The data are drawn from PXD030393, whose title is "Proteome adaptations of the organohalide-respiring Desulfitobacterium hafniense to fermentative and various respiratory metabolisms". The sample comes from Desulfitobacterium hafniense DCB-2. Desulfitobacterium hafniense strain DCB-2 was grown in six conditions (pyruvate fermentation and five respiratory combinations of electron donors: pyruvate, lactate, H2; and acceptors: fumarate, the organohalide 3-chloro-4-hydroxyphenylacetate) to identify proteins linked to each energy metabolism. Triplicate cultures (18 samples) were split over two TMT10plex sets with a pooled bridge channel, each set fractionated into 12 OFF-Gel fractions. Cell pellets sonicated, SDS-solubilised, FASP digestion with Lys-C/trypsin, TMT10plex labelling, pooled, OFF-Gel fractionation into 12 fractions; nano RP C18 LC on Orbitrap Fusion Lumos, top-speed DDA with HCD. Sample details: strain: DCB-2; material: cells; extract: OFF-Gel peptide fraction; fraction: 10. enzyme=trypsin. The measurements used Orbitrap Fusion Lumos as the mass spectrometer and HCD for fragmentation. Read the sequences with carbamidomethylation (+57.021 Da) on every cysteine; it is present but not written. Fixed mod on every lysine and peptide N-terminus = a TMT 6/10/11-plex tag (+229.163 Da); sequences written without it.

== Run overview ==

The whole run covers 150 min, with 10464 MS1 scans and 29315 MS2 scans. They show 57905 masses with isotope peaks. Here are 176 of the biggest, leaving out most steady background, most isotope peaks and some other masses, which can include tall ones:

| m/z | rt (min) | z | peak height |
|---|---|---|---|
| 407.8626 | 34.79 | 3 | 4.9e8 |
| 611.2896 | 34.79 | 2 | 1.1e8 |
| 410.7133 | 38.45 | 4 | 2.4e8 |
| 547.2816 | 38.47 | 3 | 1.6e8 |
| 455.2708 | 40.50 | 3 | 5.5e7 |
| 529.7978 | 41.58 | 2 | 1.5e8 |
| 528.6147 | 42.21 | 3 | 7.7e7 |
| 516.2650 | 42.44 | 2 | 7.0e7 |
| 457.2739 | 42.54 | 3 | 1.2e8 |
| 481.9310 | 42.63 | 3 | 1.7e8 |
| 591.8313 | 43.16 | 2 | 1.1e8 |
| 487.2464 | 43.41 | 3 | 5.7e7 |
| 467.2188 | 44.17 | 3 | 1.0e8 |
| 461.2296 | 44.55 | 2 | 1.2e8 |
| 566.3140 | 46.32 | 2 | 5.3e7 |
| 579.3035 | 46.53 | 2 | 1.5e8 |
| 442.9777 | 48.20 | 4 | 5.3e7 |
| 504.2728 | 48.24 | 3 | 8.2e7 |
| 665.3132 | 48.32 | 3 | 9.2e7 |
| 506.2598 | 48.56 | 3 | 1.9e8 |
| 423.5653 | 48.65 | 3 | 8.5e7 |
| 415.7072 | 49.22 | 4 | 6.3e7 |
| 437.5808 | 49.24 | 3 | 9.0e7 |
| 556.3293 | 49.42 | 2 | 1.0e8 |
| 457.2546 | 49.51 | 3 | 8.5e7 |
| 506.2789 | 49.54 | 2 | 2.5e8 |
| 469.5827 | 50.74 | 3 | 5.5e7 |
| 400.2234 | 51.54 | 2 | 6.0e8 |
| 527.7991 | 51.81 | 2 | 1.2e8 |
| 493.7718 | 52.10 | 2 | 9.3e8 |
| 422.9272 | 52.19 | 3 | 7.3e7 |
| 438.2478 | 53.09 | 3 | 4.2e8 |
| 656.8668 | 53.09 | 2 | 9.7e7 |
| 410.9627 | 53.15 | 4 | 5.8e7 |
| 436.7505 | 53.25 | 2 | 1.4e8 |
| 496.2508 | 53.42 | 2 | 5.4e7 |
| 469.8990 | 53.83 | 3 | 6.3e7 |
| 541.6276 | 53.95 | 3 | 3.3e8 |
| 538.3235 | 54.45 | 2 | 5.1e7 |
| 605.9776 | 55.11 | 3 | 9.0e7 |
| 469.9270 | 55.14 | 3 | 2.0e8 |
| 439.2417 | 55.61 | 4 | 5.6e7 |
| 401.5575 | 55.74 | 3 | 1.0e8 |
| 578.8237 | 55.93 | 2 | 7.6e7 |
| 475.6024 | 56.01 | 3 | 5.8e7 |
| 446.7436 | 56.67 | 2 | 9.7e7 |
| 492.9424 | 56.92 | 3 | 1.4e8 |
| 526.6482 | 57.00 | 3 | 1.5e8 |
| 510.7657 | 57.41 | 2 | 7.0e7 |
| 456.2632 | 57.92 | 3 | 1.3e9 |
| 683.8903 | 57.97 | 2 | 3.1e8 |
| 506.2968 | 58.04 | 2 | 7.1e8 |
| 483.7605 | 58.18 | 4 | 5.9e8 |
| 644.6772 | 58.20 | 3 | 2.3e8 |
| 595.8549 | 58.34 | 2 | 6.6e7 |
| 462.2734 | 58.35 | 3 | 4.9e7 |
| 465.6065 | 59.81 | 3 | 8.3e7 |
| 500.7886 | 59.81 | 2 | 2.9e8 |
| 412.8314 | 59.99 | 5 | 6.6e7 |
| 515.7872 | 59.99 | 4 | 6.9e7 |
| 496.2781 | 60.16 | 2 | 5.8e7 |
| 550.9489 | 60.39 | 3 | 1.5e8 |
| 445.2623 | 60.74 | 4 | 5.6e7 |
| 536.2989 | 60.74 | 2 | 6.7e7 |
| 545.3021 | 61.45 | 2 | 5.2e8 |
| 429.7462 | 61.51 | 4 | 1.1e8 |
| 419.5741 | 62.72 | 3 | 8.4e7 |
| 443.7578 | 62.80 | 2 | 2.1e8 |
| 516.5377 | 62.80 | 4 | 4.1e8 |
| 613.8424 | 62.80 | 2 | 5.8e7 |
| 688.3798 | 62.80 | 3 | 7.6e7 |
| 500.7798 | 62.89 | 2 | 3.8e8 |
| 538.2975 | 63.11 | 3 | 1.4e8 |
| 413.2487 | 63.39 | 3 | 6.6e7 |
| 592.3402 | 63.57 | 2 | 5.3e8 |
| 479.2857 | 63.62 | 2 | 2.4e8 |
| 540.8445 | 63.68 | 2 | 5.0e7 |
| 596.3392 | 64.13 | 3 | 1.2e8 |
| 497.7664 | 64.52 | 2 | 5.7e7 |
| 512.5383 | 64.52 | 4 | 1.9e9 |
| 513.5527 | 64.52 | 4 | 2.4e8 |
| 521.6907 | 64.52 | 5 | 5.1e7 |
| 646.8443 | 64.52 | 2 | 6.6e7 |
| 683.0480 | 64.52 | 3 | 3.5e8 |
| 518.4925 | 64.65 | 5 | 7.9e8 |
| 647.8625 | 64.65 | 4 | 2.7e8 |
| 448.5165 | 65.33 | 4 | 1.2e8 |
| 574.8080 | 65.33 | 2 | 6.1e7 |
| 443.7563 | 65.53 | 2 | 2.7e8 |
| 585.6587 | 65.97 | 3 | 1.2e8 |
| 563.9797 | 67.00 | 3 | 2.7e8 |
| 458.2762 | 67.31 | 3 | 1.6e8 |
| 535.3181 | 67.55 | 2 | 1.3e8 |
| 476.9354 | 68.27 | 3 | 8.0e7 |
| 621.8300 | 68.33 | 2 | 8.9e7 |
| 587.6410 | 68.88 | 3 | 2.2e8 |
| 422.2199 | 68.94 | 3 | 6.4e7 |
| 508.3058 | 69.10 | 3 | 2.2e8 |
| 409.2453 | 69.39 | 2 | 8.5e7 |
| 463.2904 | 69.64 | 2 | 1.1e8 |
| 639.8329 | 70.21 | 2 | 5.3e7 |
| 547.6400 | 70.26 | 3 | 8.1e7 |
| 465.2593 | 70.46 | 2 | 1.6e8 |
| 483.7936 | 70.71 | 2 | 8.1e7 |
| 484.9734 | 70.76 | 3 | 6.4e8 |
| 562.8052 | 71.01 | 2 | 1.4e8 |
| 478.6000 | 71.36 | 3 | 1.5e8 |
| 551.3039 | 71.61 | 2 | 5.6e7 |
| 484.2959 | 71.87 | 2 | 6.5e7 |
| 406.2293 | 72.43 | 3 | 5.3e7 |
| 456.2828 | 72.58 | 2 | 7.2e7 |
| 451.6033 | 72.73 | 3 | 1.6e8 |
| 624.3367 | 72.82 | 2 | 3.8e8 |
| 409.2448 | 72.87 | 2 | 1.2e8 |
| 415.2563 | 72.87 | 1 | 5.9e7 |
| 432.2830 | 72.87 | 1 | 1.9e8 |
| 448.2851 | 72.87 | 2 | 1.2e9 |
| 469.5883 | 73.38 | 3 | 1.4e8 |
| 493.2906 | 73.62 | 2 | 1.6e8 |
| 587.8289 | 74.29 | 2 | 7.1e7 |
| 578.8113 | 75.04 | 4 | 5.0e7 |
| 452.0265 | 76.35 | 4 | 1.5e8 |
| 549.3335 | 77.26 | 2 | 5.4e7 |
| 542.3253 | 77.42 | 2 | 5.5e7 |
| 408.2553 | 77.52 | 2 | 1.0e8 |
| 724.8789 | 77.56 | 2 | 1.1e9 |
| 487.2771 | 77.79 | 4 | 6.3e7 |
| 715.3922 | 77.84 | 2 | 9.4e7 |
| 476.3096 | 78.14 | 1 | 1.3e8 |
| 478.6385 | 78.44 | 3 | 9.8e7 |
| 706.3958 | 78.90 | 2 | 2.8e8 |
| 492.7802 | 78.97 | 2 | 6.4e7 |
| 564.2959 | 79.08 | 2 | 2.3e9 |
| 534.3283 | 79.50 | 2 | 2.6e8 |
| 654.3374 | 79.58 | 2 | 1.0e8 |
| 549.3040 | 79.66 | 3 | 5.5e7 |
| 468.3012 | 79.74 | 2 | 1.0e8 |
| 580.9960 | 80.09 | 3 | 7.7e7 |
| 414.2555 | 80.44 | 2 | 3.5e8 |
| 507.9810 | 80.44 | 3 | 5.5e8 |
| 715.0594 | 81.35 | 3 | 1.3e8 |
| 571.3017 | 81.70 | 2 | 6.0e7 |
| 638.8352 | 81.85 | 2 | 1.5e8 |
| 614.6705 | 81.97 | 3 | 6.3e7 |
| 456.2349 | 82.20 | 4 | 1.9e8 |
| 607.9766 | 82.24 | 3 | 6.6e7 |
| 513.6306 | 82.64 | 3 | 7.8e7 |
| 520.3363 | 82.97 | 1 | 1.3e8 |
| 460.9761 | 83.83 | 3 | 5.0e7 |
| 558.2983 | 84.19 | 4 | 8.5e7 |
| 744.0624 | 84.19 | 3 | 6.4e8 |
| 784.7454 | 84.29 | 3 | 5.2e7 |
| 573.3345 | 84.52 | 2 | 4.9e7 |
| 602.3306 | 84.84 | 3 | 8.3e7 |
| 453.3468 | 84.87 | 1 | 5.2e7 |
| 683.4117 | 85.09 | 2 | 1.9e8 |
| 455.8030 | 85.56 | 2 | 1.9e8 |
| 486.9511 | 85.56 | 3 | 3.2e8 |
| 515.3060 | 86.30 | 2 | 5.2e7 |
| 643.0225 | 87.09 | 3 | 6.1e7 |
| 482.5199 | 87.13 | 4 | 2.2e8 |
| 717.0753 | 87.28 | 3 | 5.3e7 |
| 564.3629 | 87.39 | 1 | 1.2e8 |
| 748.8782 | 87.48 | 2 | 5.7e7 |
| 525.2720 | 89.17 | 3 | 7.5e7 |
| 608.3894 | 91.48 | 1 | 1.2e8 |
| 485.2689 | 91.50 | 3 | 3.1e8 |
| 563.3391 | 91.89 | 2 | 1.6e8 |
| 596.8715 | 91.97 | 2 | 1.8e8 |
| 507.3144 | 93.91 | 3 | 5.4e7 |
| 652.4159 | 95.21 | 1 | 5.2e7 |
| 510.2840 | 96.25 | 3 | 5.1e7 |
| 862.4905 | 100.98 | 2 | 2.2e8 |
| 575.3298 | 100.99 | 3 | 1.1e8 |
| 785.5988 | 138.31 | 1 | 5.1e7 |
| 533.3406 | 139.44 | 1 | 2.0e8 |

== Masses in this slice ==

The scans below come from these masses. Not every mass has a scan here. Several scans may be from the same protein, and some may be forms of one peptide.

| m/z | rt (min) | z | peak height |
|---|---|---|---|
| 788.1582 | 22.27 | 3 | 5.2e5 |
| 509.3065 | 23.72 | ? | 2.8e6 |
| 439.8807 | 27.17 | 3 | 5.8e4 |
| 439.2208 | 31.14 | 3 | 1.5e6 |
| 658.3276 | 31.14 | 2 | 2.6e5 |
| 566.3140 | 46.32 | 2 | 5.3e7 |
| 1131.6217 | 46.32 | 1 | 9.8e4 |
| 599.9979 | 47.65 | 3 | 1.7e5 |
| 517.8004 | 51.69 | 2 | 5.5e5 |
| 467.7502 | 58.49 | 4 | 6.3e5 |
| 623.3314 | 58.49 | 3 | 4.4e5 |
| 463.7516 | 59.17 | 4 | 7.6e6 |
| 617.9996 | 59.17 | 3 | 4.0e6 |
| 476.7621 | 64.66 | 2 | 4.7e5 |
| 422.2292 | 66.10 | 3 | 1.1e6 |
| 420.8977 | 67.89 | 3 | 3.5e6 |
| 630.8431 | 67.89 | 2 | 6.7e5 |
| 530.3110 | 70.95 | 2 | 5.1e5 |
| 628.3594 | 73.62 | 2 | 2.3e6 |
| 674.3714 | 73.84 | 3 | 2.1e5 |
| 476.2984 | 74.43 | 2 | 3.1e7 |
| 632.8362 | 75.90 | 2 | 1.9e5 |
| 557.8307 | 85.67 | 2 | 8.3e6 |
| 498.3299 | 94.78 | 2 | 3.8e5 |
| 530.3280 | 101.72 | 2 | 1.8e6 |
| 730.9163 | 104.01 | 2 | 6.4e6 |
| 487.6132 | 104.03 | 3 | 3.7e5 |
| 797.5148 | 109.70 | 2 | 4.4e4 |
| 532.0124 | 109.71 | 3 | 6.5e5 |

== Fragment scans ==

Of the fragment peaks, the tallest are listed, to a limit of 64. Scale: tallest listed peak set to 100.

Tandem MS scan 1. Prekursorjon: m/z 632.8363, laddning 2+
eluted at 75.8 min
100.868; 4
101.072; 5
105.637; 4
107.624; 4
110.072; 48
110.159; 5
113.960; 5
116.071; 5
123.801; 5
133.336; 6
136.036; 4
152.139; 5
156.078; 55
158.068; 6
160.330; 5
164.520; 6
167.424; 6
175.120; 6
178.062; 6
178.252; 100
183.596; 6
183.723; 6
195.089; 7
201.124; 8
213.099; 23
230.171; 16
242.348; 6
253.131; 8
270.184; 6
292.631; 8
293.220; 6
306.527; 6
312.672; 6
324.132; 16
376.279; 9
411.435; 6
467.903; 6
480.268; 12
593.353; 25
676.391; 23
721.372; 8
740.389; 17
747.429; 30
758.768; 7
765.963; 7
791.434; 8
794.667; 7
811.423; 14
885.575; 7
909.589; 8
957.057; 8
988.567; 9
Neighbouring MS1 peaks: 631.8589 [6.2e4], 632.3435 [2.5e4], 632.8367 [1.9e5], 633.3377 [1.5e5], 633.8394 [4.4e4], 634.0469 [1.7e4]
Fragment ions: 156.078 (y1 +H), 213.099 (y2 +G), 480.268 (b2 +YS), 593.353 (b3 +L), 740.389 (b4 +M[Oxidation]), 811.423 (b5 +A), 195.089 (y2-H2O), 324.132 (y3-NH3), 676.391 (b4-CH4SO), 747.429 (b5-CH4SO), 988.567 (b7-CH4SO), 101.072 (immonium Q), 110.072 (immonium H), 230.171 (whole tag)
Rank 1: YSLM[Oxidation]AIQGH (very strong)

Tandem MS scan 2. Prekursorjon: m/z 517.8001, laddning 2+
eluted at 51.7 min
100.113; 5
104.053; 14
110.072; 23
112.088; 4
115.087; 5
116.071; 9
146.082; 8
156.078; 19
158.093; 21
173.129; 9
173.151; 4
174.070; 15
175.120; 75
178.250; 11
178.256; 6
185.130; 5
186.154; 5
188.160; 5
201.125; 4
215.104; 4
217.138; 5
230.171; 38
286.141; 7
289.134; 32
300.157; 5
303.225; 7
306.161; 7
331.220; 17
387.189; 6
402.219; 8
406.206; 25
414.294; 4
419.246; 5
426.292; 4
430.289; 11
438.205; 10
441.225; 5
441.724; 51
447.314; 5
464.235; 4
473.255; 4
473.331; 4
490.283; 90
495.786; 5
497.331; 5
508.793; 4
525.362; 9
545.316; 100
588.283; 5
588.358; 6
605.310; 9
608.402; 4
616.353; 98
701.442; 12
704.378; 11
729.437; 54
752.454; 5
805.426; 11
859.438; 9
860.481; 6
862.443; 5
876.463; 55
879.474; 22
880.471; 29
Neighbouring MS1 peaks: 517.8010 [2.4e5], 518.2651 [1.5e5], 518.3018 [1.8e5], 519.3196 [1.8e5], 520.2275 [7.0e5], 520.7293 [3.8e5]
Fragment ions: 175.120 (y1 +R), 306.161 (y2 +M), 419.246 (y3 +L), 490.283 (y4 +A), 605.310 (y5 +D), 704.378 (y6 +V), 331.220 (b1 +T), 430.289 (b2 +V), 545.316 (b3 +D), 616.353 (b4 +A), 729.437 (b5 +L), 860.481 (b6 +M), 158.093 (y1-NH3), 289.134 (y2-NH3), 402.219 (y3-NH3), 473.255 (y4-NH3), 588.283 (y5-NH3), 303.225 (a1), 588.358 (a4), 701.442 (a5), 508.793 (p-H2O++), 185.130 (int(AL)), 215.104 (int(VD)), 286.141 (int(VDA)), 300.157 (int(DAL)), 104.053 (immonium M), 112.088 (immonium R-NH3), 230.171 (whole tag)
Rank 1: TVDALMR (very strong)

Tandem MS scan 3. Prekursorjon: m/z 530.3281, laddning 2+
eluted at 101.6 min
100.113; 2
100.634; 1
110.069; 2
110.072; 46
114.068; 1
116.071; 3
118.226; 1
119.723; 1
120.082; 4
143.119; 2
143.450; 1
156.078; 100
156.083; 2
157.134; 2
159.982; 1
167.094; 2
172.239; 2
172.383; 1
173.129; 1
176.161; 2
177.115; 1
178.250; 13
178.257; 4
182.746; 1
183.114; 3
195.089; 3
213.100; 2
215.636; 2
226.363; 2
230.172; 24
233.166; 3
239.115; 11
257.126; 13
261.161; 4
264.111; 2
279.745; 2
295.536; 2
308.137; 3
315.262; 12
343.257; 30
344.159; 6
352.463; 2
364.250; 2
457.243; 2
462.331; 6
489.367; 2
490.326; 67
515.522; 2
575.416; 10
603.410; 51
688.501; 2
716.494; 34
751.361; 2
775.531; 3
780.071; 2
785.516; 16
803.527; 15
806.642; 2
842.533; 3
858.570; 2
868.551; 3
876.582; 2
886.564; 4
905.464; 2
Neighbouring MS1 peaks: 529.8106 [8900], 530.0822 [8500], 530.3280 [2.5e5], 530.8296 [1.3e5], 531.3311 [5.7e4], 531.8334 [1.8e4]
Fragment ions: 156.078 (y1 +H), 257.126 (y2 +T), 344.159 (y3 +S), 457.243 (y4 +L), 343.257 (b1 +I), 490.326 (b2 +F), 603.410 (b3 +I), 716.494 (b4 +L), 803.527 (b5 +S), 239.115 (y2-H2O), 785.516 (b5-H2O), 886.564 (b6-H2O), 315.262 (a1), 462.331 (a2), 575.416 (a3), 688.501 (a4), 775.531 (a5), 233.166 (int(FI-CO)), 261.161 (int(FI)), 110.072 (immonium H), 120.082 (immonium F), 230.172 (whole tag)
Rank 1: IFILSTH (very strong)

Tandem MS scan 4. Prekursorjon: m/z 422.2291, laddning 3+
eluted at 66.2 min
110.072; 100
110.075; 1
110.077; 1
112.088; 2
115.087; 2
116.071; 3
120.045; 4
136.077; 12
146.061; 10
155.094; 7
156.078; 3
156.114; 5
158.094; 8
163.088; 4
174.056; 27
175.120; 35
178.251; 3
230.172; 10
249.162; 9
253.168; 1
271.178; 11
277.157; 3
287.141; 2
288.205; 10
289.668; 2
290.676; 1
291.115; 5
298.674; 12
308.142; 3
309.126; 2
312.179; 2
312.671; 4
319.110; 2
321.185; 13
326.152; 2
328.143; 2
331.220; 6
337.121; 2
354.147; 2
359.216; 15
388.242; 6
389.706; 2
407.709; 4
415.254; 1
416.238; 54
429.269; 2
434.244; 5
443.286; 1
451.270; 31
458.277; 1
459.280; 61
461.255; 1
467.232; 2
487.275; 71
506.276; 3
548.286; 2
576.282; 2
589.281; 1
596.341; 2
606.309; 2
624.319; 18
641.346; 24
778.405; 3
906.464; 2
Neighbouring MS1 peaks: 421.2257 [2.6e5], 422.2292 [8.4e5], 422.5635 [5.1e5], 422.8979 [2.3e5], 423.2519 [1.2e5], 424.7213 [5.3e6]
Fragment ions: 175.120 (y1 +R), 288.205 (y2 +L), 451.270 (y3 +Y), 641.346 (y4 +W[Trp->Kynurenin]), 778.405 (y5 +H), 389.706 (y5++), 906.464 (y7 +GA), 359.216 (b1 +E), 416.238 (b2 +G), 487.275 (b3 +A), 312.671 (b4++ +H), 407.709 (b5++ +W[Trp->Kynurenin]), 158.094 (y1-NH3), 271.178 (y2-NH3), 434.244 (y3-NH3), 624.319 (y4-NH3), 331.220 (a1), 388.242 (a2), 459.280 (a3), 249.162 (int(YL-CO)), 277.157 (int(YL)), 326.152 (int(W[Trp->Kynurenin]Y-CO)), 328.143 (int(HW[Trp->Kynurenin])), 354.147 (int(W[Trp->Kynurenin]Y)), 467.232 (int(W[Trp->Kynurenin]YL)), 110.072 (immonium H), 112.088 (immonium R-NH3), 136.077 (immonium Y), 230.172 (whole tag)
Rank 1: EGAHW[Trp->Kynurenin]YLR (strong)

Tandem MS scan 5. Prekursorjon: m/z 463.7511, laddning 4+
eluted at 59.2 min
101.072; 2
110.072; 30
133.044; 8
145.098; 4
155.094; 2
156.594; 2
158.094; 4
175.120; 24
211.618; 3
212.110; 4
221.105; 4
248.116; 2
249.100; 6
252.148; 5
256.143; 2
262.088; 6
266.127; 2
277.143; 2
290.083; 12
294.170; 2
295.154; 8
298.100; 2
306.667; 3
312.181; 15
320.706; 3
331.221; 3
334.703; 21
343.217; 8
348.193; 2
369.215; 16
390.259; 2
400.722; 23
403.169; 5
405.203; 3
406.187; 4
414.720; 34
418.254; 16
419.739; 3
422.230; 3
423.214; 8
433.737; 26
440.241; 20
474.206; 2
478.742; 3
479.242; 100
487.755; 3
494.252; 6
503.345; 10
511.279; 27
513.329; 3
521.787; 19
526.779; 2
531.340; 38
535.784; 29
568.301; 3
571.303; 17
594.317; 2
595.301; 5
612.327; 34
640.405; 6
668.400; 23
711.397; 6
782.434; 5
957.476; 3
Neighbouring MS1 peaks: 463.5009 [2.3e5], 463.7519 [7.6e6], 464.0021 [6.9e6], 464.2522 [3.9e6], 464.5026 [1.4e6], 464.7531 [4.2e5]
Fragment ions: 175.120 (y1 +R), 312.181 (y2 +H), 156.594 (y2++), 440.241 (y3 +Q), 511.279 (y4 +A), 256.143 (y4++), 612.327 (y5 +T), 306.667 (y5++), 711.397 (y6 +V), 782.434 (y7 +A), 331.221 (b1 +T), 418.254 (b2 +S), 531.340 (b3 +L), 668.400 (b4 +H), 334.703 (b4++), 414.720 (b5++ +C), 957.476 (b6 +E), 479.242 (b6++), 535.784 (b7++ +I), 571.303 (b8++ +A), 158.094 (y1-NH3), 294.170 (y2-H2O), 295.154 (y2-NH3), 422.230 (y3-H2O), 423.214 (y3-NH3), 212.110 (y3-NH3++), 494.252 (y4-NH3), 594.317 (y5-H2O), 595.301 (y5-NH3), 513.329 (b3-H2O), 526.779 (b7-H2O++), 390.259 (a2), 503.345 (a3), 640.405 (a4), 262.088 (int(CE-CO)), 266.127 (int(QH)), 290.083 (int(CE)), 298.100 (int(HC)), 403.169 (int(CEI)), 474.206 (int(CEIA)), 101.072 (immonium Q), 110.072 (immonium H), 133.044 (immonium C(cam))
Rank 1: TSLHCEIAVTAQHR (very strong)

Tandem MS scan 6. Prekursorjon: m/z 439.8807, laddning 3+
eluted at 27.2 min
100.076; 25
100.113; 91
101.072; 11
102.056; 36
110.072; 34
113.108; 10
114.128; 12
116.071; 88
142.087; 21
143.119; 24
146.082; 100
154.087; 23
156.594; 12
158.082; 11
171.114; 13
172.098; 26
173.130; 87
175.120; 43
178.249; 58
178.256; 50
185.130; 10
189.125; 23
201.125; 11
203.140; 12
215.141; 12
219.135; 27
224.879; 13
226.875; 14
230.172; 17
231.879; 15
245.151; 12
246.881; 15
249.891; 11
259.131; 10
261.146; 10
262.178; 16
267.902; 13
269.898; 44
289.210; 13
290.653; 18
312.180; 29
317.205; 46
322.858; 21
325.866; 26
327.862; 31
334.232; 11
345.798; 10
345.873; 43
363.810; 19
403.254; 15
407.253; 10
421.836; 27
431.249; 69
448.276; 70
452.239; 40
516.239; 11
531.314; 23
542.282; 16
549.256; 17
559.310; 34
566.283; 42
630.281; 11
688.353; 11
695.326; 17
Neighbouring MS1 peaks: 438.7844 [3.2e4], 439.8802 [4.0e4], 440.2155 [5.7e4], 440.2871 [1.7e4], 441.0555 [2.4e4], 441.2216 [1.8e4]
Fragment ions: 175.120 (y1 +R), 312.180 (y2 +H), 156.594 (y2++), 516.239 (y4 +GM[Oxidation]), 630.281 (y5 +N), 317.205 (b1 +S), 431.249 (b2 +N), 559.310 (b3 +Q), 688.353 (b4 +E), 452.239 (y4-CH4SO), 566.283 (y5-CH4SO), 695.326 (y6-CH4SO), 542.282 (b3-NH3), 289.210 (a1), 403.254 (a2), 531.314 (a3), 101.072 (immonium Q), 102.056 (immonium E), 110.072 (immonium H), 230.172 (whole tag)
Rank 1: SNQENGM[Oxidation]HR (very strong)

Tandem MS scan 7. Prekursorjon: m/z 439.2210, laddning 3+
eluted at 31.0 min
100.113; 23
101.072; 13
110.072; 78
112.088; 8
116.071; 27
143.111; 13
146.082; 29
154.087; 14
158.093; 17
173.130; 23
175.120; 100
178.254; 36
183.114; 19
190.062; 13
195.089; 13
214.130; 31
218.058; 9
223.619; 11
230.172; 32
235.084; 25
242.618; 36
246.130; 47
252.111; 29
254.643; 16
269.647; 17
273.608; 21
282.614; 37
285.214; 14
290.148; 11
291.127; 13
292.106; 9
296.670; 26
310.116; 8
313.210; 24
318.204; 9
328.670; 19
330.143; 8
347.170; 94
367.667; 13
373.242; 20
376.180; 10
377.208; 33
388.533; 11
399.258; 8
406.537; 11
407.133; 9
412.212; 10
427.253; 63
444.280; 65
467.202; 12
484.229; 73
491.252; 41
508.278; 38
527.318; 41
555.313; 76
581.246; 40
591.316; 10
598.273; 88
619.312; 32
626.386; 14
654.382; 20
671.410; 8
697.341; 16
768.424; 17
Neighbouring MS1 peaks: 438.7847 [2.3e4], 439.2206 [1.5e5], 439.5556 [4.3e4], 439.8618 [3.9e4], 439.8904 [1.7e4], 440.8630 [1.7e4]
Fragment ions: 175.120 (y1 +R), 290.148 (y2 +D), 347.170 (y3 +G), 484.229 (y4 +H), 242.618 (y4++), 598.273 (y5 +N), 697.341 (y6 +V), 377.208 (b1 +M[Oxidation]), 491.252 (b2 +N), 619.312 (b3 +Q), 158.093 (y1-NH3), 330.143 (y3-NH3), 467.202 (y4-NH3), 581.246 (y5-NH3), 291.127 (y5-NH3++), 427.253 (b2-CH4SO), 555.313 (b3-CH4SO), 654.382 (b4-CH4SO), 768.424 (b5-CH4SO), 591.316 (a3), 195.089 (int(HG)), 252.111 (int(NH)), 310.116 (int(HGD)), 101.072 (immonium Q), 110.072 (immonium H), 112.088 (immonium R-NH3), 230.172 (whole tag)
Rank 1: M[Oxidation]NQVNHGDR (very strong)

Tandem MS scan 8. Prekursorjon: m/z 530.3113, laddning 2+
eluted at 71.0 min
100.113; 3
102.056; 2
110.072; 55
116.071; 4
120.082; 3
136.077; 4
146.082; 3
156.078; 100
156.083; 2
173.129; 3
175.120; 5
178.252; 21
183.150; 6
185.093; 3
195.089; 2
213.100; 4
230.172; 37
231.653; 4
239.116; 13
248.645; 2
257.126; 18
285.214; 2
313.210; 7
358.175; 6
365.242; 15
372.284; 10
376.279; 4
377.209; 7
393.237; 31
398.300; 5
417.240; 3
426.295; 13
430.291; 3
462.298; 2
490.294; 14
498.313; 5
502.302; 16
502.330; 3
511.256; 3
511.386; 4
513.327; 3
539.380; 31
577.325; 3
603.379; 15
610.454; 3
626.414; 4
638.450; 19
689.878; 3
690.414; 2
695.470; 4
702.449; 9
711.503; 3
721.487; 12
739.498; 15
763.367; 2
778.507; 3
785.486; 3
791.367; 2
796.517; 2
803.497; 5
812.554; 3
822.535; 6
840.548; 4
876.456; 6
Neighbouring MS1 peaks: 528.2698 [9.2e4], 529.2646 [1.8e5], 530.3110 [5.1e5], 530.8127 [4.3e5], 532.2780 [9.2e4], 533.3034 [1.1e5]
Fragment ions: 156.078 (y1 +H), 257.126 (y2 +T), 358.175 (y3 +T), 377.209 (b1 +M[Oxidation]), 490.294 (b2 +I), 603.379 (b3 +L), 702.449 (b4 +V), 803.497 (b5 +T), 239.116 (y2-H2O), 426.295 (b2-CH4SO), 539.380 (b3-CH4SO), 638.450 (b4-CH4SO), 739.498 (b5-CH4SO), 785.486 (b5-H2O), 840.548 (b6-CH4SO), 462.298 (a2), 498.313 (p-CH4SO++), 110.072 (immonium H), 230.172 (whole tag)
Rank 1: M[Oxidation]ILVTTH (very strong)

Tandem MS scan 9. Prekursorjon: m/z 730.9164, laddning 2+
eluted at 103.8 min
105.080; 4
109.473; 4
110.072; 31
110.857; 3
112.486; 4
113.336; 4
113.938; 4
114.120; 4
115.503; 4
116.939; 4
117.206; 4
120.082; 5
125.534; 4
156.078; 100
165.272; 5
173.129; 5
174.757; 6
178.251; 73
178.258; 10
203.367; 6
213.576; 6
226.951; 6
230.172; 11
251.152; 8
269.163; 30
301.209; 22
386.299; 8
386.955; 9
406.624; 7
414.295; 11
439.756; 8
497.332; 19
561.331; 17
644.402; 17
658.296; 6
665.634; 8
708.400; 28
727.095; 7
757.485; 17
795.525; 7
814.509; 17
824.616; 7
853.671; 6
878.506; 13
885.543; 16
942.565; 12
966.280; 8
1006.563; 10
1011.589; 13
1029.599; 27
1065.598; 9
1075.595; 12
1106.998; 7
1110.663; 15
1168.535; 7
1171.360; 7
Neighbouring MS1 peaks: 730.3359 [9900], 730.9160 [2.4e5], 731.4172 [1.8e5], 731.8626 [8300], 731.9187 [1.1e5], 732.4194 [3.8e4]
Fragment ions: 156.078 (y1 +H), 269.163 (y2 +I), 301.209 (b1 +A), 414.295 (b2 +L), 561.331 (b3 +M[Oxidation]), 708.400 (b4 +F), 878.506 (b6 +LG), 1006.563 (b8 +AG), 251.152 (y2-H2O), 497.332 (b3-CH4SO), 644.402 (b4-CH4SO), 757.485 (b5-CH4SO), 814.509 (b6-CH4SO), 885.543 (b7-CH4SO), 942.565 (b8-CH4SO), 1029.599 (b9-CH4SO), 1075.595 (b9-H2O), 386.299 (a2), 110.072 (immonium H), 120.082 (immonium F), 230.172 (whole tag)
Rank 1: ALM[Oxidation]FLGAGSVIH (very strong)

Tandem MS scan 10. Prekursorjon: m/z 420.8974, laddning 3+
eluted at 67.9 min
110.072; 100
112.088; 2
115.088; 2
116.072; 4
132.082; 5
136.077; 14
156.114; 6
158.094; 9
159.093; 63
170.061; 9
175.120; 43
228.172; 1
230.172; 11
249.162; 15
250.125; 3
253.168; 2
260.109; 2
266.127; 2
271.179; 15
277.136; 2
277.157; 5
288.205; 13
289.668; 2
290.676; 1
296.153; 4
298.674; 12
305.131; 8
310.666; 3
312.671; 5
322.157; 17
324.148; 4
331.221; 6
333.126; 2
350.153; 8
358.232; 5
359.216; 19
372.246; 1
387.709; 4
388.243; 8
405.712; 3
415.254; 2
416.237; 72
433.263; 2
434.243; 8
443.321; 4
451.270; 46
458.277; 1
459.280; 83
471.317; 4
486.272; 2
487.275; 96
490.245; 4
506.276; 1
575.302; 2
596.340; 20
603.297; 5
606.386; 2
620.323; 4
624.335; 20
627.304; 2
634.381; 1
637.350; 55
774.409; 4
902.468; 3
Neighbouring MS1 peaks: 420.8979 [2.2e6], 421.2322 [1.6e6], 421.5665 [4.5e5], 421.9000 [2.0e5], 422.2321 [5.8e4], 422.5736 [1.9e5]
Compared with scan 4, this peptide measures about 4.00 Da lighter. Recurring here: that scan's b1, b2, b3, b4++, y1, y2 and y3. Shifted by that mass, divided by the ion's charge: scan 4's b5++ to 405.712, y4 to 637.350, y5 to 774.409, y5++ to 387.709, y7 to 902.468.
Fragment ions: 175.120 (y1 +R), 288.205 (y2 +L), 451.270 (y3 +Y), 637.350 (y4 +W), 774.409 (y5 +H), 387.709 (y5++), 902.468 (y7 +GA), 359.216 (b1 +E), 416.237 (b2 +G), 487.275 (b3 +A), 624.335 (b4 +H), 312.671 (b4++), 405.712 (b5++ +W), 158.094 (y1-NH3), 271.179 (y2-NH3), 434.243 (y3-NH3), 620.323 (y4-NH3), 310.666 (y4-NH3++), 331.221 (a1), 388.243 (a2), 459.280 (a3), 596.340 (a4), 249.162 (int(YL-CO)), 266.127 (int(GAH)), 277.157 (int(YL)), 296.153 (int(HW-CO)), 322.157 (int(WY-CO)), 324.148 (int(HW)), 350.153 (int(WY)), 110.072 (immonium H), 112.088 (immonium R-NH3), 136.077 (immonium Y), 159.093 (immonium W), 230.172 (whole tag)
Rank 1: EGAHWYLR (very strong)

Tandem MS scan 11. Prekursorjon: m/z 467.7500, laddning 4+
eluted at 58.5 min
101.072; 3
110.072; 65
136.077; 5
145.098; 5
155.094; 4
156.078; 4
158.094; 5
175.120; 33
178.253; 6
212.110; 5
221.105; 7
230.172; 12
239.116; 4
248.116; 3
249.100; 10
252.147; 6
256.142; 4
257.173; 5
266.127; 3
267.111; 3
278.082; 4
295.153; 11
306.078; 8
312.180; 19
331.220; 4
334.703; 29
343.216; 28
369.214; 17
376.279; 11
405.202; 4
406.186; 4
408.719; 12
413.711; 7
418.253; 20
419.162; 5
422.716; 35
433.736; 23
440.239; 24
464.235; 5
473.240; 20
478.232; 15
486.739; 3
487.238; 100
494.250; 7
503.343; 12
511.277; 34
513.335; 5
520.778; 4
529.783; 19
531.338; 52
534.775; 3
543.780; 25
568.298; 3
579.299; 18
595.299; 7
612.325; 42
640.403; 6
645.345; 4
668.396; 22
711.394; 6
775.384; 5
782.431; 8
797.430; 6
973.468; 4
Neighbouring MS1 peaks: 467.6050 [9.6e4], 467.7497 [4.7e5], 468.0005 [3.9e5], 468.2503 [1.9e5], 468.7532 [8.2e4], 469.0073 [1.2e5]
Fragment ions: no assignments
Rank 1: no peptide assigned

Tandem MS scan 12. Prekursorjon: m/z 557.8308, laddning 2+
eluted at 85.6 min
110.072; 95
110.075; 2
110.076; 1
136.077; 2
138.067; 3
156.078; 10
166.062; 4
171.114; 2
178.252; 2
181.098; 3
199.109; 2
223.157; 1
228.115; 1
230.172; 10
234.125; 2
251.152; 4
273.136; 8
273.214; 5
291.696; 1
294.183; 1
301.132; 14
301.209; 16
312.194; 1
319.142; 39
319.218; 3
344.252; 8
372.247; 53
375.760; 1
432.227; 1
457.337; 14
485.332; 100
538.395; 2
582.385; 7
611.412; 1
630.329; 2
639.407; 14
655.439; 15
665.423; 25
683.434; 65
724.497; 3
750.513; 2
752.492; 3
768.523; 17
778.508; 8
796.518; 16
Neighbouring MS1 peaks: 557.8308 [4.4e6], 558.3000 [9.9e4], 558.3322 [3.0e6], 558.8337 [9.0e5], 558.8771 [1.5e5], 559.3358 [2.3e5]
Fragment ions: 319.142 (y2 +HY), 432.227 (y3 +I), 630.329 (y5 +PT), 301.209 (b1 +A), 372.247 (b2 +A), 485.332 (b3 +L), 582.385 (b4 +P), 683.434 (b5 +T), 796.518 (b6 +I), 301.132 (y2-H2O), 665.423 (b5-H2O), 778.508 (b6-H2O), 273.214 (a1), 344.252 (a2), 457.337 (a3), 655.439 (a5), 768.523 (a6), 171.114 (int(PT-CO)), 181.098 (int(PT-H2O)), 199.109 (int(PT)), 223.157 (int(IH-CO)), 251.152 (int(IH)), 294.183 (int(LPT-H2O)), 312.194 (int(LPT)), 110.072 (immonium H), 136.077 (immonium Y), 230.172 (whole tag)
Rank 1: AALPTIHY (very strong)

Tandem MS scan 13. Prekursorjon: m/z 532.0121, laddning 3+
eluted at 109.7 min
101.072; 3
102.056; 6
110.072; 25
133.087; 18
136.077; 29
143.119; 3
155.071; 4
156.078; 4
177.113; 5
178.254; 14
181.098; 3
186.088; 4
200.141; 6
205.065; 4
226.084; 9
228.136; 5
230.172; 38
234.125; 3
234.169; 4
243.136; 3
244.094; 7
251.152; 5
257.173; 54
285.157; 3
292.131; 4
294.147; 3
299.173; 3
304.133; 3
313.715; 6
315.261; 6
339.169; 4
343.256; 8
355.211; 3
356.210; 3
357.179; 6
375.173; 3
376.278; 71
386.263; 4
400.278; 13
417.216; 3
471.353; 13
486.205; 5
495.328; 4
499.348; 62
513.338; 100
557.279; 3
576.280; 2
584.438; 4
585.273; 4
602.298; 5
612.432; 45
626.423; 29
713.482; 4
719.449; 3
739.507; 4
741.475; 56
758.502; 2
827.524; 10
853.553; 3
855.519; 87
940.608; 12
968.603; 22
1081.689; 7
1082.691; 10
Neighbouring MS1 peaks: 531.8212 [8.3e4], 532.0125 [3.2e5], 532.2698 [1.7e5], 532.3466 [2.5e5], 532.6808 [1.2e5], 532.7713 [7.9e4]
Fragment ions: 376.278 (y1 +K), 513.338 (y2 +H), 257.173 (y2++), 626.423 (y3 +L), 313.715 (y3++), 739.507 (y4 +L), 853.553 (y5 +N), 343.256 (b1 +I), 400.278 (b2 +G), 499.348 (b3 +V), 612.432 (b4 +I), 741.475 (b5 +E), 855.519 (b6 +N), 968.603 (b7 +L), 1081.689 (b8 +L), 495.328 (y2-H2O), 315.261 (a1), 471.353 (a3), 584.438 (a4), 713.482 (a5), 827.524 (a6), 940.608 (a7), 200.141 (int(NL-CO)), 226.084 (int(EN-H2O)), 228.136 (int(NL)), 243.136 (int(IE)), 244.094 (int(EN)), 251.152 (int(LH)), 339.169 (int(IEN-H2O)), 357.179 (int(IEN)), 102.056 (immonium E), 110.072 (immonium H), 230.172 (whole tag)
Rank 1: IGVIENLLHK (very strong)

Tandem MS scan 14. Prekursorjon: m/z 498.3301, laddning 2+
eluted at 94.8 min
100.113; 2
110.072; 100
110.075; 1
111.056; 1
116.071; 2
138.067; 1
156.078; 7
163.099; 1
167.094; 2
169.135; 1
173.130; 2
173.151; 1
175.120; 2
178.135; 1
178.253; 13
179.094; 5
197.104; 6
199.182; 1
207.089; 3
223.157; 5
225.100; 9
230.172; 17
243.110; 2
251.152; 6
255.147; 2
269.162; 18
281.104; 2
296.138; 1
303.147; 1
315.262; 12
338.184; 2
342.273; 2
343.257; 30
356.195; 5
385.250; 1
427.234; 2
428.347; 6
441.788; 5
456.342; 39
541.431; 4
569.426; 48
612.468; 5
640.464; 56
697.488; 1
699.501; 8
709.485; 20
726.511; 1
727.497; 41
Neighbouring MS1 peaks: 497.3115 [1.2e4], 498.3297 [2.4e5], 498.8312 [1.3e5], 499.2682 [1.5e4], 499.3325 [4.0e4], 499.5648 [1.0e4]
Fragment ions: 269.162 (y2 +HL), 356.195 (y3 +S), 427.234 (y4 +A), 343.257 (b1 +I), 456.342 (b2 +I), 569.426 (b3 +L), 640.464 (b4 +A), 727.497 (b5 +S), 251.152 (y2-H2O), 338.184 (y3-H2O), 709.485 (b5-H2O), 315.262 (a1), 428.347 (a2), 541.431 (a3), 612.468 (a4), 699.501 (a5), 197.104 (int(SH-CO)), 207.089 (int(SH-H2O)), 225.100 (int(SH)), 296.138 (int(ASH)), 385.250 (int(ILAS)), 110.072 (immonium H), 230.172 (whole tag)
Rank 1: IILASHL (strong)

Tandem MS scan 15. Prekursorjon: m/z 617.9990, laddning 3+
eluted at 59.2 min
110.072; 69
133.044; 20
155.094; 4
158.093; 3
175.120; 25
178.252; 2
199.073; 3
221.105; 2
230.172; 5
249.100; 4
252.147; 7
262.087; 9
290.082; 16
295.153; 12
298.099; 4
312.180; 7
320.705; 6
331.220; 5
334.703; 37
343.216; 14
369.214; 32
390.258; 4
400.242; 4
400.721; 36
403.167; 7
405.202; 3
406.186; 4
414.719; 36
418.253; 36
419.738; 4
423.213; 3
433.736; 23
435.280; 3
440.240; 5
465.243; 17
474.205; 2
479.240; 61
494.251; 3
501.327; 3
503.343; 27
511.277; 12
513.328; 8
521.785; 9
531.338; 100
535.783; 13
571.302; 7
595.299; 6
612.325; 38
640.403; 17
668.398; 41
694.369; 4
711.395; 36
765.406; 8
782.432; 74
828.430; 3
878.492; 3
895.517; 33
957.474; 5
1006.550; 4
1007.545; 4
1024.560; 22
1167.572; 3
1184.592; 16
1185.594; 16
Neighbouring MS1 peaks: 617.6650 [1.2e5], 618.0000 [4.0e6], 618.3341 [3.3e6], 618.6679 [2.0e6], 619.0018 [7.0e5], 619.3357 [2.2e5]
The same neutral mass as scan 5, in a different charge state and at about the same time. The peaks in common include scan 5's b8++, y1, y2, y3, y4, y5, y6 and y7.
Fragment ions: 175.120 (y1 +R), 312.180 (y2 +H), 440.240 (y3 +Q), 511.277 (y4 +A), 612.325 (y5 +T), 711.395 (y6 +V), 782.432 (y7 +A), 895.517 (y8 +I), 1024.560 (y9 +E), 1184.592 (y10 +C), 331.220 (b1 +T), 418.253 (b2 +S), 531.338 (b3 +L), 668.398 (b4 +H), 334.703 (b4++), 828.430 (b5 +C), 414.719 (b5++), 957.474 (b6 +E), 479.240 (b6++), 535.783 (b7++ +I), 571.302 (b8++ +A), 158.093 (y1-NH3), 295.153 (y2-NH3), 423.213 (y3-NH3), 494.251 (y4-NH3), 595.299 (y5-NH3), 694.369 (y6-NH3), 765.406 (y7-NH3), 878.492 (y8-NH3), 1006.550 (y9-H2O), 1167.572 (y10-NH3), 400.242 (b2-H2O), 513.328 (b3-H2O), 390.258 (a2), 503.343 (a3), 640.403 (a4), 262.087 (int(CE-CO)), 290.082 (int(CE)), 298.099 (int(HC)), 403.167 (int(CEI)), 474.205 (int(CEIA)), 110.072 (immonium H), 133.044 (immonium C(cam)), 230.172 (whole tag), 1007.545 (y9-H2O isotope), 1185.594 (y10 isotope)
Rank 1: TSLHCEIAVTAQHR (very strong)

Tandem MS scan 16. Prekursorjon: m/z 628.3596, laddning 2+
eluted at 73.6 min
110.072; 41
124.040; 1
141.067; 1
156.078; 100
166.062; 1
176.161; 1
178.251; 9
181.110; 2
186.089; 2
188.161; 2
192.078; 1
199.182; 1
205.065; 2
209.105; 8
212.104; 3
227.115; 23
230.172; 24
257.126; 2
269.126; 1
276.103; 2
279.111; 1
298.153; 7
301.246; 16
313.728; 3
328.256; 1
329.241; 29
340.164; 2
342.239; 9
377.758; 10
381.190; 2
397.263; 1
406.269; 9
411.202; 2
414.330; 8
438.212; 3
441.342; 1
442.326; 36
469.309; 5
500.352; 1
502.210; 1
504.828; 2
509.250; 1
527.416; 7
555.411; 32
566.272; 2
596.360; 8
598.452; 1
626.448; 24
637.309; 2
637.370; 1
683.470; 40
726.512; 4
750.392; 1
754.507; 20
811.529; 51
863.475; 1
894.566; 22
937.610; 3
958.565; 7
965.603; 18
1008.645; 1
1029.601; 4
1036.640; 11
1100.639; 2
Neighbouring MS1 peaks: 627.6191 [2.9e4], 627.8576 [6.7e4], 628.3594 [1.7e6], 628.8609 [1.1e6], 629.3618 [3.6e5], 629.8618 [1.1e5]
Fragment ions: 156.078 (y1 +H), 227.115 (y2 +A), 298.153 (y3 +A), 502.210 (y5 +GM[Oxidation]), 329.241 (b1 +V), 442.326 (b2 +I), 555.411 (b3 +I), 626.448 (b4 +A), 683.470 (b5 +G), 754.507 (b6 +A), 811.529 (b7 +G), 958.565 (b8 +M[Oxidation]), 1029.601 (b9 +A), 1100.639 (b10 +A), 209.105 (y2-H2O), 381.190 (y4-CH4SO), 438.212 (y5-CH4SO), 509.250 (y6-CH4SO), 566.272 (y7-CH4SO), 637.309 (y8-CH4SO), 750.392 (y9-CH4SO), 863.475 (y10-CH4SO), 894.566 (b8-CH4SO), 965.603 (b9-CH4SO), 1036.640 (b10-CH4SO), 301.246 (a1), 414.330 (a2), 527.416 (a3), 598.452 (a4), 726.512 (a6), 596.360 (p-CH4SO++), 186.089 (int(GAG)), 205.065 (int(GM[Oxidation])), 257.126 (int(AGAG)), 276.103 (int(AGM[Oxidation])), 110.072 (immonium H), 230.172 (whole tag)
Rank 1: VIIAGAGM[Oxidation]AAH (very strong)

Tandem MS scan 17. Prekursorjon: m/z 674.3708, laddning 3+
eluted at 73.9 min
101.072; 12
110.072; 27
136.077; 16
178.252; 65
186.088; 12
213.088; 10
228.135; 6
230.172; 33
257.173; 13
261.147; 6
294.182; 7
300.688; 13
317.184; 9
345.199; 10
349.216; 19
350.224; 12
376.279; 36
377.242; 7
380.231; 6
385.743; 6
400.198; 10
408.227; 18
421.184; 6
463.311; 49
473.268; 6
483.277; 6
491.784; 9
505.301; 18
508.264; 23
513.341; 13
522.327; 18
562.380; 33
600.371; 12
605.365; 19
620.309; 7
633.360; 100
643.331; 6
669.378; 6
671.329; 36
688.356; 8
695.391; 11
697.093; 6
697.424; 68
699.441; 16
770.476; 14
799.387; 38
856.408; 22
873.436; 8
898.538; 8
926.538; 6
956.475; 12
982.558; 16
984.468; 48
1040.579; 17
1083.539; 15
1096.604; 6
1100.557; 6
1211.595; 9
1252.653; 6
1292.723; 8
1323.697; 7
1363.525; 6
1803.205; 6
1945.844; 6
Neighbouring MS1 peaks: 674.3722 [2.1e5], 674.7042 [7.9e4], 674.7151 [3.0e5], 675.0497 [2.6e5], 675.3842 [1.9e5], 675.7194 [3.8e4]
Fragment ions: 376.279 (y1 +K), 513.341 (y2 +H), 257.173 (y2++), 600.371 (y3 +S), 300.688 (y3++), 697.424 (y4 +P), 349.216 (y4++), 345.199 (b1 +D), 508.264 (b2 +Y), 671.329 (b3 +Y), 799.387 (b4 +Q), 856.408 (b5 +G), 984.468 (b6 +Q), 1083.539 (b7 +V), 1211.595 (b8 +Q), 643.331 (a3), 956.475 (a6), 101.072 (immonium Q), 110.072 (immonium H), 136.077 (immonium Y), 230.172 (whole tag)
Rank 1: DYYQGQVQLPSHK (very strong)

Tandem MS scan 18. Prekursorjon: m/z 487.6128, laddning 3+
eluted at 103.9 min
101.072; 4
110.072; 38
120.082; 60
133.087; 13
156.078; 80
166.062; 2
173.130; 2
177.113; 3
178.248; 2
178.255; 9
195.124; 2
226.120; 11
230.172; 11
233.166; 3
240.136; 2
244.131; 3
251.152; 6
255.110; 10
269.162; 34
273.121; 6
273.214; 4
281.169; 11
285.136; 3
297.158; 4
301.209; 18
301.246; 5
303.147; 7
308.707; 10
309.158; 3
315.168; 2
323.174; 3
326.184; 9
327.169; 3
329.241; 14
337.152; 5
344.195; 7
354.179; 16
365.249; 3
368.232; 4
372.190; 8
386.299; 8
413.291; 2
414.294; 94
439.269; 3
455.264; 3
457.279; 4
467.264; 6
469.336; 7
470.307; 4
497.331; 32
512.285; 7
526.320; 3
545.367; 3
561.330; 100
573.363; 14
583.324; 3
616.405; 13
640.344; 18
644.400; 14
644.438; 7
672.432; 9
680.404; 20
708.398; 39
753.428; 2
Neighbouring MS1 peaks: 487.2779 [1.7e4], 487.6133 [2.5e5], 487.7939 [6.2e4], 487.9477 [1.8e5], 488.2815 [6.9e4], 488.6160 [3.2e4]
The same neutral mass as scan 9, in a different charge state and at about the same time. Recurring here: that scan's b1, b2, b3, b4, y1 and y2.
Fragment ions: 156.078 (y1 +H), 269.162 (y2 +I), 368.232 (y3 +V), 455.264 (y4 +S), 512.285 (y5 +G), 583.324 (y6 +A), 640.344 (y7 +G), 753.428 (y8 +L), 301.209 (b1 +A), 414.294 (b2 +L), 561.330 (b3 +M[Oxidation]), 708.398 (b4 +F), 251.152 (y2-H2O), 497.331 (b3-CH4SO), 644.400 (b4-CH4SO), 273.214 (a1), 386.299 (a2), 680.404 (a4), 226.120 (int(GSV-H2O)), 244.131 (int(GSV)), 273.121 (int(GAGS)), 315.168 (int(AGSV)), 110.072 (immonium H), 120.082 (immonium F), 230.172 (whole tag)
Rank 1: ALM[Oxidation]FLGAGSVIH (very strong)

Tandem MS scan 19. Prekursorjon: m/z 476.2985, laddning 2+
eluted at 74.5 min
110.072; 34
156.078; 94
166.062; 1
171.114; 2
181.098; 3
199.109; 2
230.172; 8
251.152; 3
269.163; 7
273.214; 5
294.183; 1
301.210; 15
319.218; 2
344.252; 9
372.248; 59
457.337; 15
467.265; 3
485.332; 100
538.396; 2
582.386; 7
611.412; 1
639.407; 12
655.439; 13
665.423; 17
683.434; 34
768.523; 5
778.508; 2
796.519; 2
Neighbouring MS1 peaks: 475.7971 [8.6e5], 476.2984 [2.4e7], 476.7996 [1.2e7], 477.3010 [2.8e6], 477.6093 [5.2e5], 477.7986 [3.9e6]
Relative to scan 12, this peptide measures about 163.06 Da lighter. The peaks in common include that scan's b1, b2, b3, b4, b5 and b6. Shifted by that mass: that scan's y2 to 156.078 (y1 here), y3 to 269.163 (y2 here), y5 to 467.265 (y4 here).
Fragment ions: 156.078 (y1 +H), 269.163 (y2 +I), 467.265 (y4 +PT), 301.210 (b1 +A), 372.248 (b2 +A), 485.332 (b3 +L), 582.386 (b4 +P), 683.434 (b5 +T), 796.519 (b6 +I), 251.152 (y2-H2O), 665.423 (b5-H2O), 778.508 (b6-H2O), 273.214 (a1), 344.252 (a2), 457.337 (a3), 655.439 (a5), 768.523 (a6), 171.114 (int(PT-CO)), 181.098 (int(PT-H2O)), 199.109 (int(PT)), 110.072 (immonium H), 230.172 (whole tag)
Rank 1: AALPTIH (very strong)

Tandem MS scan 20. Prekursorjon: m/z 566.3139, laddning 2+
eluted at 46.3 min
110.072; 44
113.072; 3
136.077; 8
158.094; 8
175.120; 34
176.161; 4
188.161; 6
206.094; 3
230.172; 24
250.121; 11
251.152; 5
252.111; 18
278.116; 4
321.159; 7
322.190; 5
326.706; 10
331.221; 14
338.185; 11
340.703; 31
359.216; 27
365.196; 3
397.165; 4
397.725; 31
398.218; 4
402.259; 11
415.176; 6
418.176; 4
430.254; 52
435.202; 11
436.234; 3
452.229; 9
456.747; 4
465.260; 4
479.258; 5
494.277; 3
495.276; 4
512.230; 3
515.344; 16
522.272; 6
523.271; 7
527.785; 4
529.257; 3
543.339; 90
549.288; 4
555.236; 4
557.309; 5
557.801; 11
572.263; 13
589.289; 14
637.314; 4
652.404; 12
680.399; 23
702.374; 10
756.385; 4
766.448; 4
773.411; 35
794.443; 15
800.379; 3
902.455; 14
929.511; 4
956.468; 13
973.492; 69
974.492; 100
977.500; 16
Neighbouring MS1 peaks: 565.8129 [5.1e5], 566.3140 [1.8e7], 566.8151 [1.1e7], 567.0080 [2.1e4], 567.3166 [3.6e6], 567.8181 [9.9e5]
Fragment ions: 175.120 (y1 +R), 338.185 (y2 +Y), 452.229 (y3 +N), 589.289 (y4 +H), 702.374 (y5 +L), 773.411 (y6 +A), 359.216 (b1 +E), 430.254 (b2 +A), 543.339 (b3 +L), 680.399 (b4 +H), 340.703 (b4++), 794.443 (b5 +N), 397.725 (b5++), 479.258 (b6++ +Y), 158.094 (y1-NH3), 321.159 (y2-NH3), 435.202 (y3-NH3), 572.263 (y4-NH3), 756.385 (y6-NH3), 331.221 (a1), 402.259 (a2), 515.344 (a3), 652.404 (a4), 766.448 (a5), 557.309 (p-H2O++), 557.801 (p-NH3++), 250.121 (int(NY-CO)), 251.152 (int(LH)), 252.111 (int(HN)), 278.116 (int(NY)), 322.190 (int(ALH)), 365.196 (int(LHN)), 415.176 (int(HNY)), 436.234 (int(ALHN)), 110.072 (immonium H), 136.077 (immonium Y), 230.172 (whole tag)
Rank 1: EALHNYR (very strong)

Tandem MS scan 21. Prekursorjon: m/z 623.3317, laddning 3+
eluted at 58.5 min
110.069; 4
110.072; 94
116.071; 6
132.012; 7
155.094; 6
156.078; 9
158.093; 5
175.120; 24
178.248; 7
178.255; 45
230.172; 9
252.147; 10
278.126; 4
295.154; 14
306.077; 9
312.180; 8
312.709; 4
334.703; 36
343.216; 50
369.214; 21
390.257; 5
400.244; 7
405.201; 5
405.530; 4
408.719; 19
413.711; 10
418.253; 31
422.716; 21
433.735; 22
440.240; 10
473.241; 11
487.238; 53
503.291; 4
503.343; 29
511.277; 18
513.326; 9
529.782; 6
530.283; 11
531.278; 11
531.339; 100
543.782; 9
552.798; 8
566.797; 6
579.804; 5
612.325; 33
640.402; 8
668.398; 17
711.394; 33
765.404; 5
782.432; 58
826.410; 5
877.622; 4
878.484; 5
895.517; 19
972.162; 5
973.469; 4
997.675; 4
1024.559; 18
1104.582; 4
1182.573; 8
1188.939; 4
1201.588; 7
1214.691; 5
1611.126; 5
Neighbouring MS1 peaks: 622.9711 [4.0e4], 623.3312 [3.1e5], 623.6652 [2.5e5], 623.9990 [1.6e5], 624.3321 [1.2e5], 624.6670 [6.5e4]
Relative to scan 5, this peptide measures about 16.00 Da heavier. The peaks in common include that scan's b3, y1, y2, y3, y4, y5, y6 and y7. Shifted by that mass, divided by the ion's charge: that scan's b5++ to 422.716, b6 to 973.469, b6++ to 487.238, b7++ to 543.782.
Fragment ions: 175.120 (y1 +R), 312.180 (y2 +H), 440.240 (y3 +Q), 511.277 (y4 +A), 612.325 (y5 +T), 711.394 (y6 +V), 782.432 (y7 +A), 895.517 (y8 +I), 1024.559 (y9 +E), 418.253 (b2 +TS), 531.339 (b3 +L), 422.716 (b5++ +H[Oxidation]C), 973.469 (b6 +E), 487.238 (b6++), 543.782 (b7++ +I), 158.093 (y1-NH3), 295.154 (y2-NH3), 765.404 (y7-NH3), 878.484 (y8-NH3), 400.244 (b2-H2O), 513.326 (b3-H2O), 826.410 (b5-H2O), 413.711 (b5-H2O++), 390.257 (a2), 503.343 (a3), 110.072 (immonium H), 230.172 (whole tag)
Rank 1: TSLH[Oxidation]CEIAVTAQHR (moderate)

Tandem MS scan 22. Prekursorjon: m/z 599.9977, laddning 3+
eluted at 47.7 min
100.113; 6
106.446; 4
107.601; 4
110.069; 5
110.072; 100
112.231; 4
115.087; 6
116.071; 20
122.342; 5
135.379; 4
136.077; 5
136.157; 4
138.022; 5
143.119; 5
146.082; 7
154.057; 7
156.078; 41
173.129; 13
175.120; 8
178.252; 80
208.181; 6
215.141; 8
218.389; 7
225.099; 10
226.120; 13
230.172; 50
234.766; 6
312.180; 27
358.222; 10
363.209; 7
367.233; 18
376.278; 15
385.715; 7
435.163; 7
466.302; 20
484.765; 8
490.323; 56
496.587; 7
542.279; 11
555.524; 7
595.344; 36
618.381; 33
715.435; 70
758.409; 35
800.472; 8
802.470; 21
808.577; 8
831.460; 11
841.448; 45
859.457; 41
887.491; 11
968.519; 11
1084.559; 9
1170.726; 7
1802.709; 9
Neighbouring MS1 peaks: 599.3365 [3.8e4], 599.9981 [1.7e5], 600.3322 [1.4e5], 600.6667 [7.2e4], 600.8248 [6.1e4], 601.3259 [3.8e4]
Fragment ions: 376.278 (y1 +K), 490.323 (y3 +GG), 618.381 (y4 +Q), 715.435 (y5 +P), 358.222 (y5++), 802.470 (y6 +S), 367.233 (b1 +H), 466.302 (b2 +V), 595.344 (b3 +E), 758.409 (b4 +Y), 859.457 (b5 +T), 542.279 (b7++ +HS), 841.448 (b5-H2O), 831.460 (a5), 225.099 (int(HS)), 226.120 (int(PQ)), 110.072 (immonium H), 136.077 (immonium Y), 230.172 (whole tag)
Rank 1: HVEYTHSPQGGK (very strong)

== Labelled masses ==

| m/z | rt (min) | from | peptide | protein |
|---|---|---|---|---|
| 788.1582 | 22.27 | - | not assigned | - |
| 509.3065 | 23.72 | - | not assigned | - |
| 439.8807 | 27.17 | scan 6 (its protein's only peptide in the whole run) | SNQENGM[Oxidation]HR | Amino acid permease-associated region (B8G263) (rests on one peptide) |
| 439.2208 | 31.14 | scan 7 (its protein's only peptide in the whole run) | M[Oxidation]NQVNHGDR | ispD (rests on one peptide) |
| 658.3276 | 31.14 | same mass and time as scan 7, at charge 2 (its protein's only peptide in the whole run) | M[Oxidation]NQVNHGDR | ispD (rests on one peptide) |
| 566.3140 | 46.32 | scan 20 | EALHNYR | purE |
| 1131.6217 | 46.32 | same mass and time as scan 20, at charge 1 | EALHNYR | purE |
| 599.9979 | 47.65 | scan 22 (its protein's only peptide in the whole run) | HVEYTHSPQGGK | Glutamate synthase (Ferredoxin) (B8FYC2) (rests on one peptide) |
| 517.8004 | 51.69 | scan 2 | TVDALMR | rpsJ |
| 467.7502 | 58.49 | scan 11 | not assigned | - |
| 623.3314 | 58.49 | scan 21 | TSLH[Oxidation]CEIAVTAQHR (uncertain) | UDP-N-acetylglucosamine 2-epimerase (non-hydrolyzing) (B8FZ65), if the peptide is right |
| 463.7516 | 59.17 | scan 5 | TSLHCEIAVTAQHR | UDP-N-acetylglucosamine 2-epimerase (non-hydrolyzing) (B8FZ65) |
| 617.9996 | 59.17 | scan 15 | TSLHCEIAVTAQHR | UDP-N-acetylglucosamine 2-epimerase (non-hydrolyzing) (B8FZ65) |
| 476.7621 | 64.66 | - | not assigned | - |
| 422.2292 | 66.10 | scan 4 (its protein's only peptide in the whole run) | EGAHW[Trp->Kynurenin]YLR | rimP (rests on one peptide) |
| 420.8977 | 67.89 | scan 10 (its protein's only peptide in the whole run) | EGAHWYLR | rimP (rests on one peptide) |
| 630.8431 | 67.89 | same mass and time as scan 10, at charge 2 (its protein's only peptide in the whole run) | EGAHWYLR | rimP (rests on one peptide) |
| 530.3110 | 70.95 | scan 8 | M[Oxidation]ILVTTH | UDP-N-acetylglucosamine 2-epimerase (non-hydrolyzing) (B8FZ65) |
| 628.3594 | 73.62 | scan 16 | VIIAGAGM[Oxidation]AAH | purE |
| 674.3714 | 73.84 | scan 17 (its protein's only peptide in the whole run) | DYYQGQVQLPSHK | Hydrolase (B8G0E4) (rests on one peptide) |
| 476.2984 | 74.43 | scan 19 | AALPTIH | pgk |
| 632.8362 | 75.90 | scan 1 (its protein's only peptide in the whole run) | YSLM[Oxidation]AIQGH | ATPase associated with various cellular activities AAA_5 (B8FQE6) (rests on one peptide) |
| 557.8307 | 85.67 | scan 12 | AALPTIHY | pgk |
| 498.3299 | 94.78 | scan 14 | IILASHL | pgk |
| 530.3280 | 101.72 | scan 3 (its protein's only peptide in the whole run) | IFILSTH | ABC transporter related (B8FYX5) (rests on one peptide) |
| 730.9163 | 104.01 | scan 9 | ALM[Oxidation]FLGAGSVIH | Proton-translocating NADH-quinone oxidoreductase, chain L (B8FRJ9) |
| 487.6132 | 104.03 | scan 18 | ALM[Oxidation]FLGAGSVIH | Proton-translocating NADH-quinone oxidoreductase, chain L (B8FRJ9) |
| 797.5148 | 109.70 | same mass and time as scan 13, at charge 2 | IGVIENLLHK | pgk |
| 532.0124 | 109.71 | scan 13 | IGVIENLLHK | pgk |

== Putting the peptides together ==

- Scans 5, 8 and 15: 2 peptides of UDP-N-acetylglucosamine 2-epimerase (non-hydrolyzing) (Dhaf_4822, B8FZ65). These scans cover residues 29-42 and 206-212 of its 374 residues. Scan 21 may belong here too.
- Scans 12, 13, 14 and 19: 4 peptides of Phosphoglycerate kinase (pgk, B8FXW2). These scans cover residues 41-48, 56-62 and 204-213 of its 395 residues.
- Scans 16 and 20: 2 peptides of N5-carboxyaminoimidazole ribonucleotide mutase (purE, B8FNZ9). These scans cover residues 59-69 and 138-144 of its 164 residues.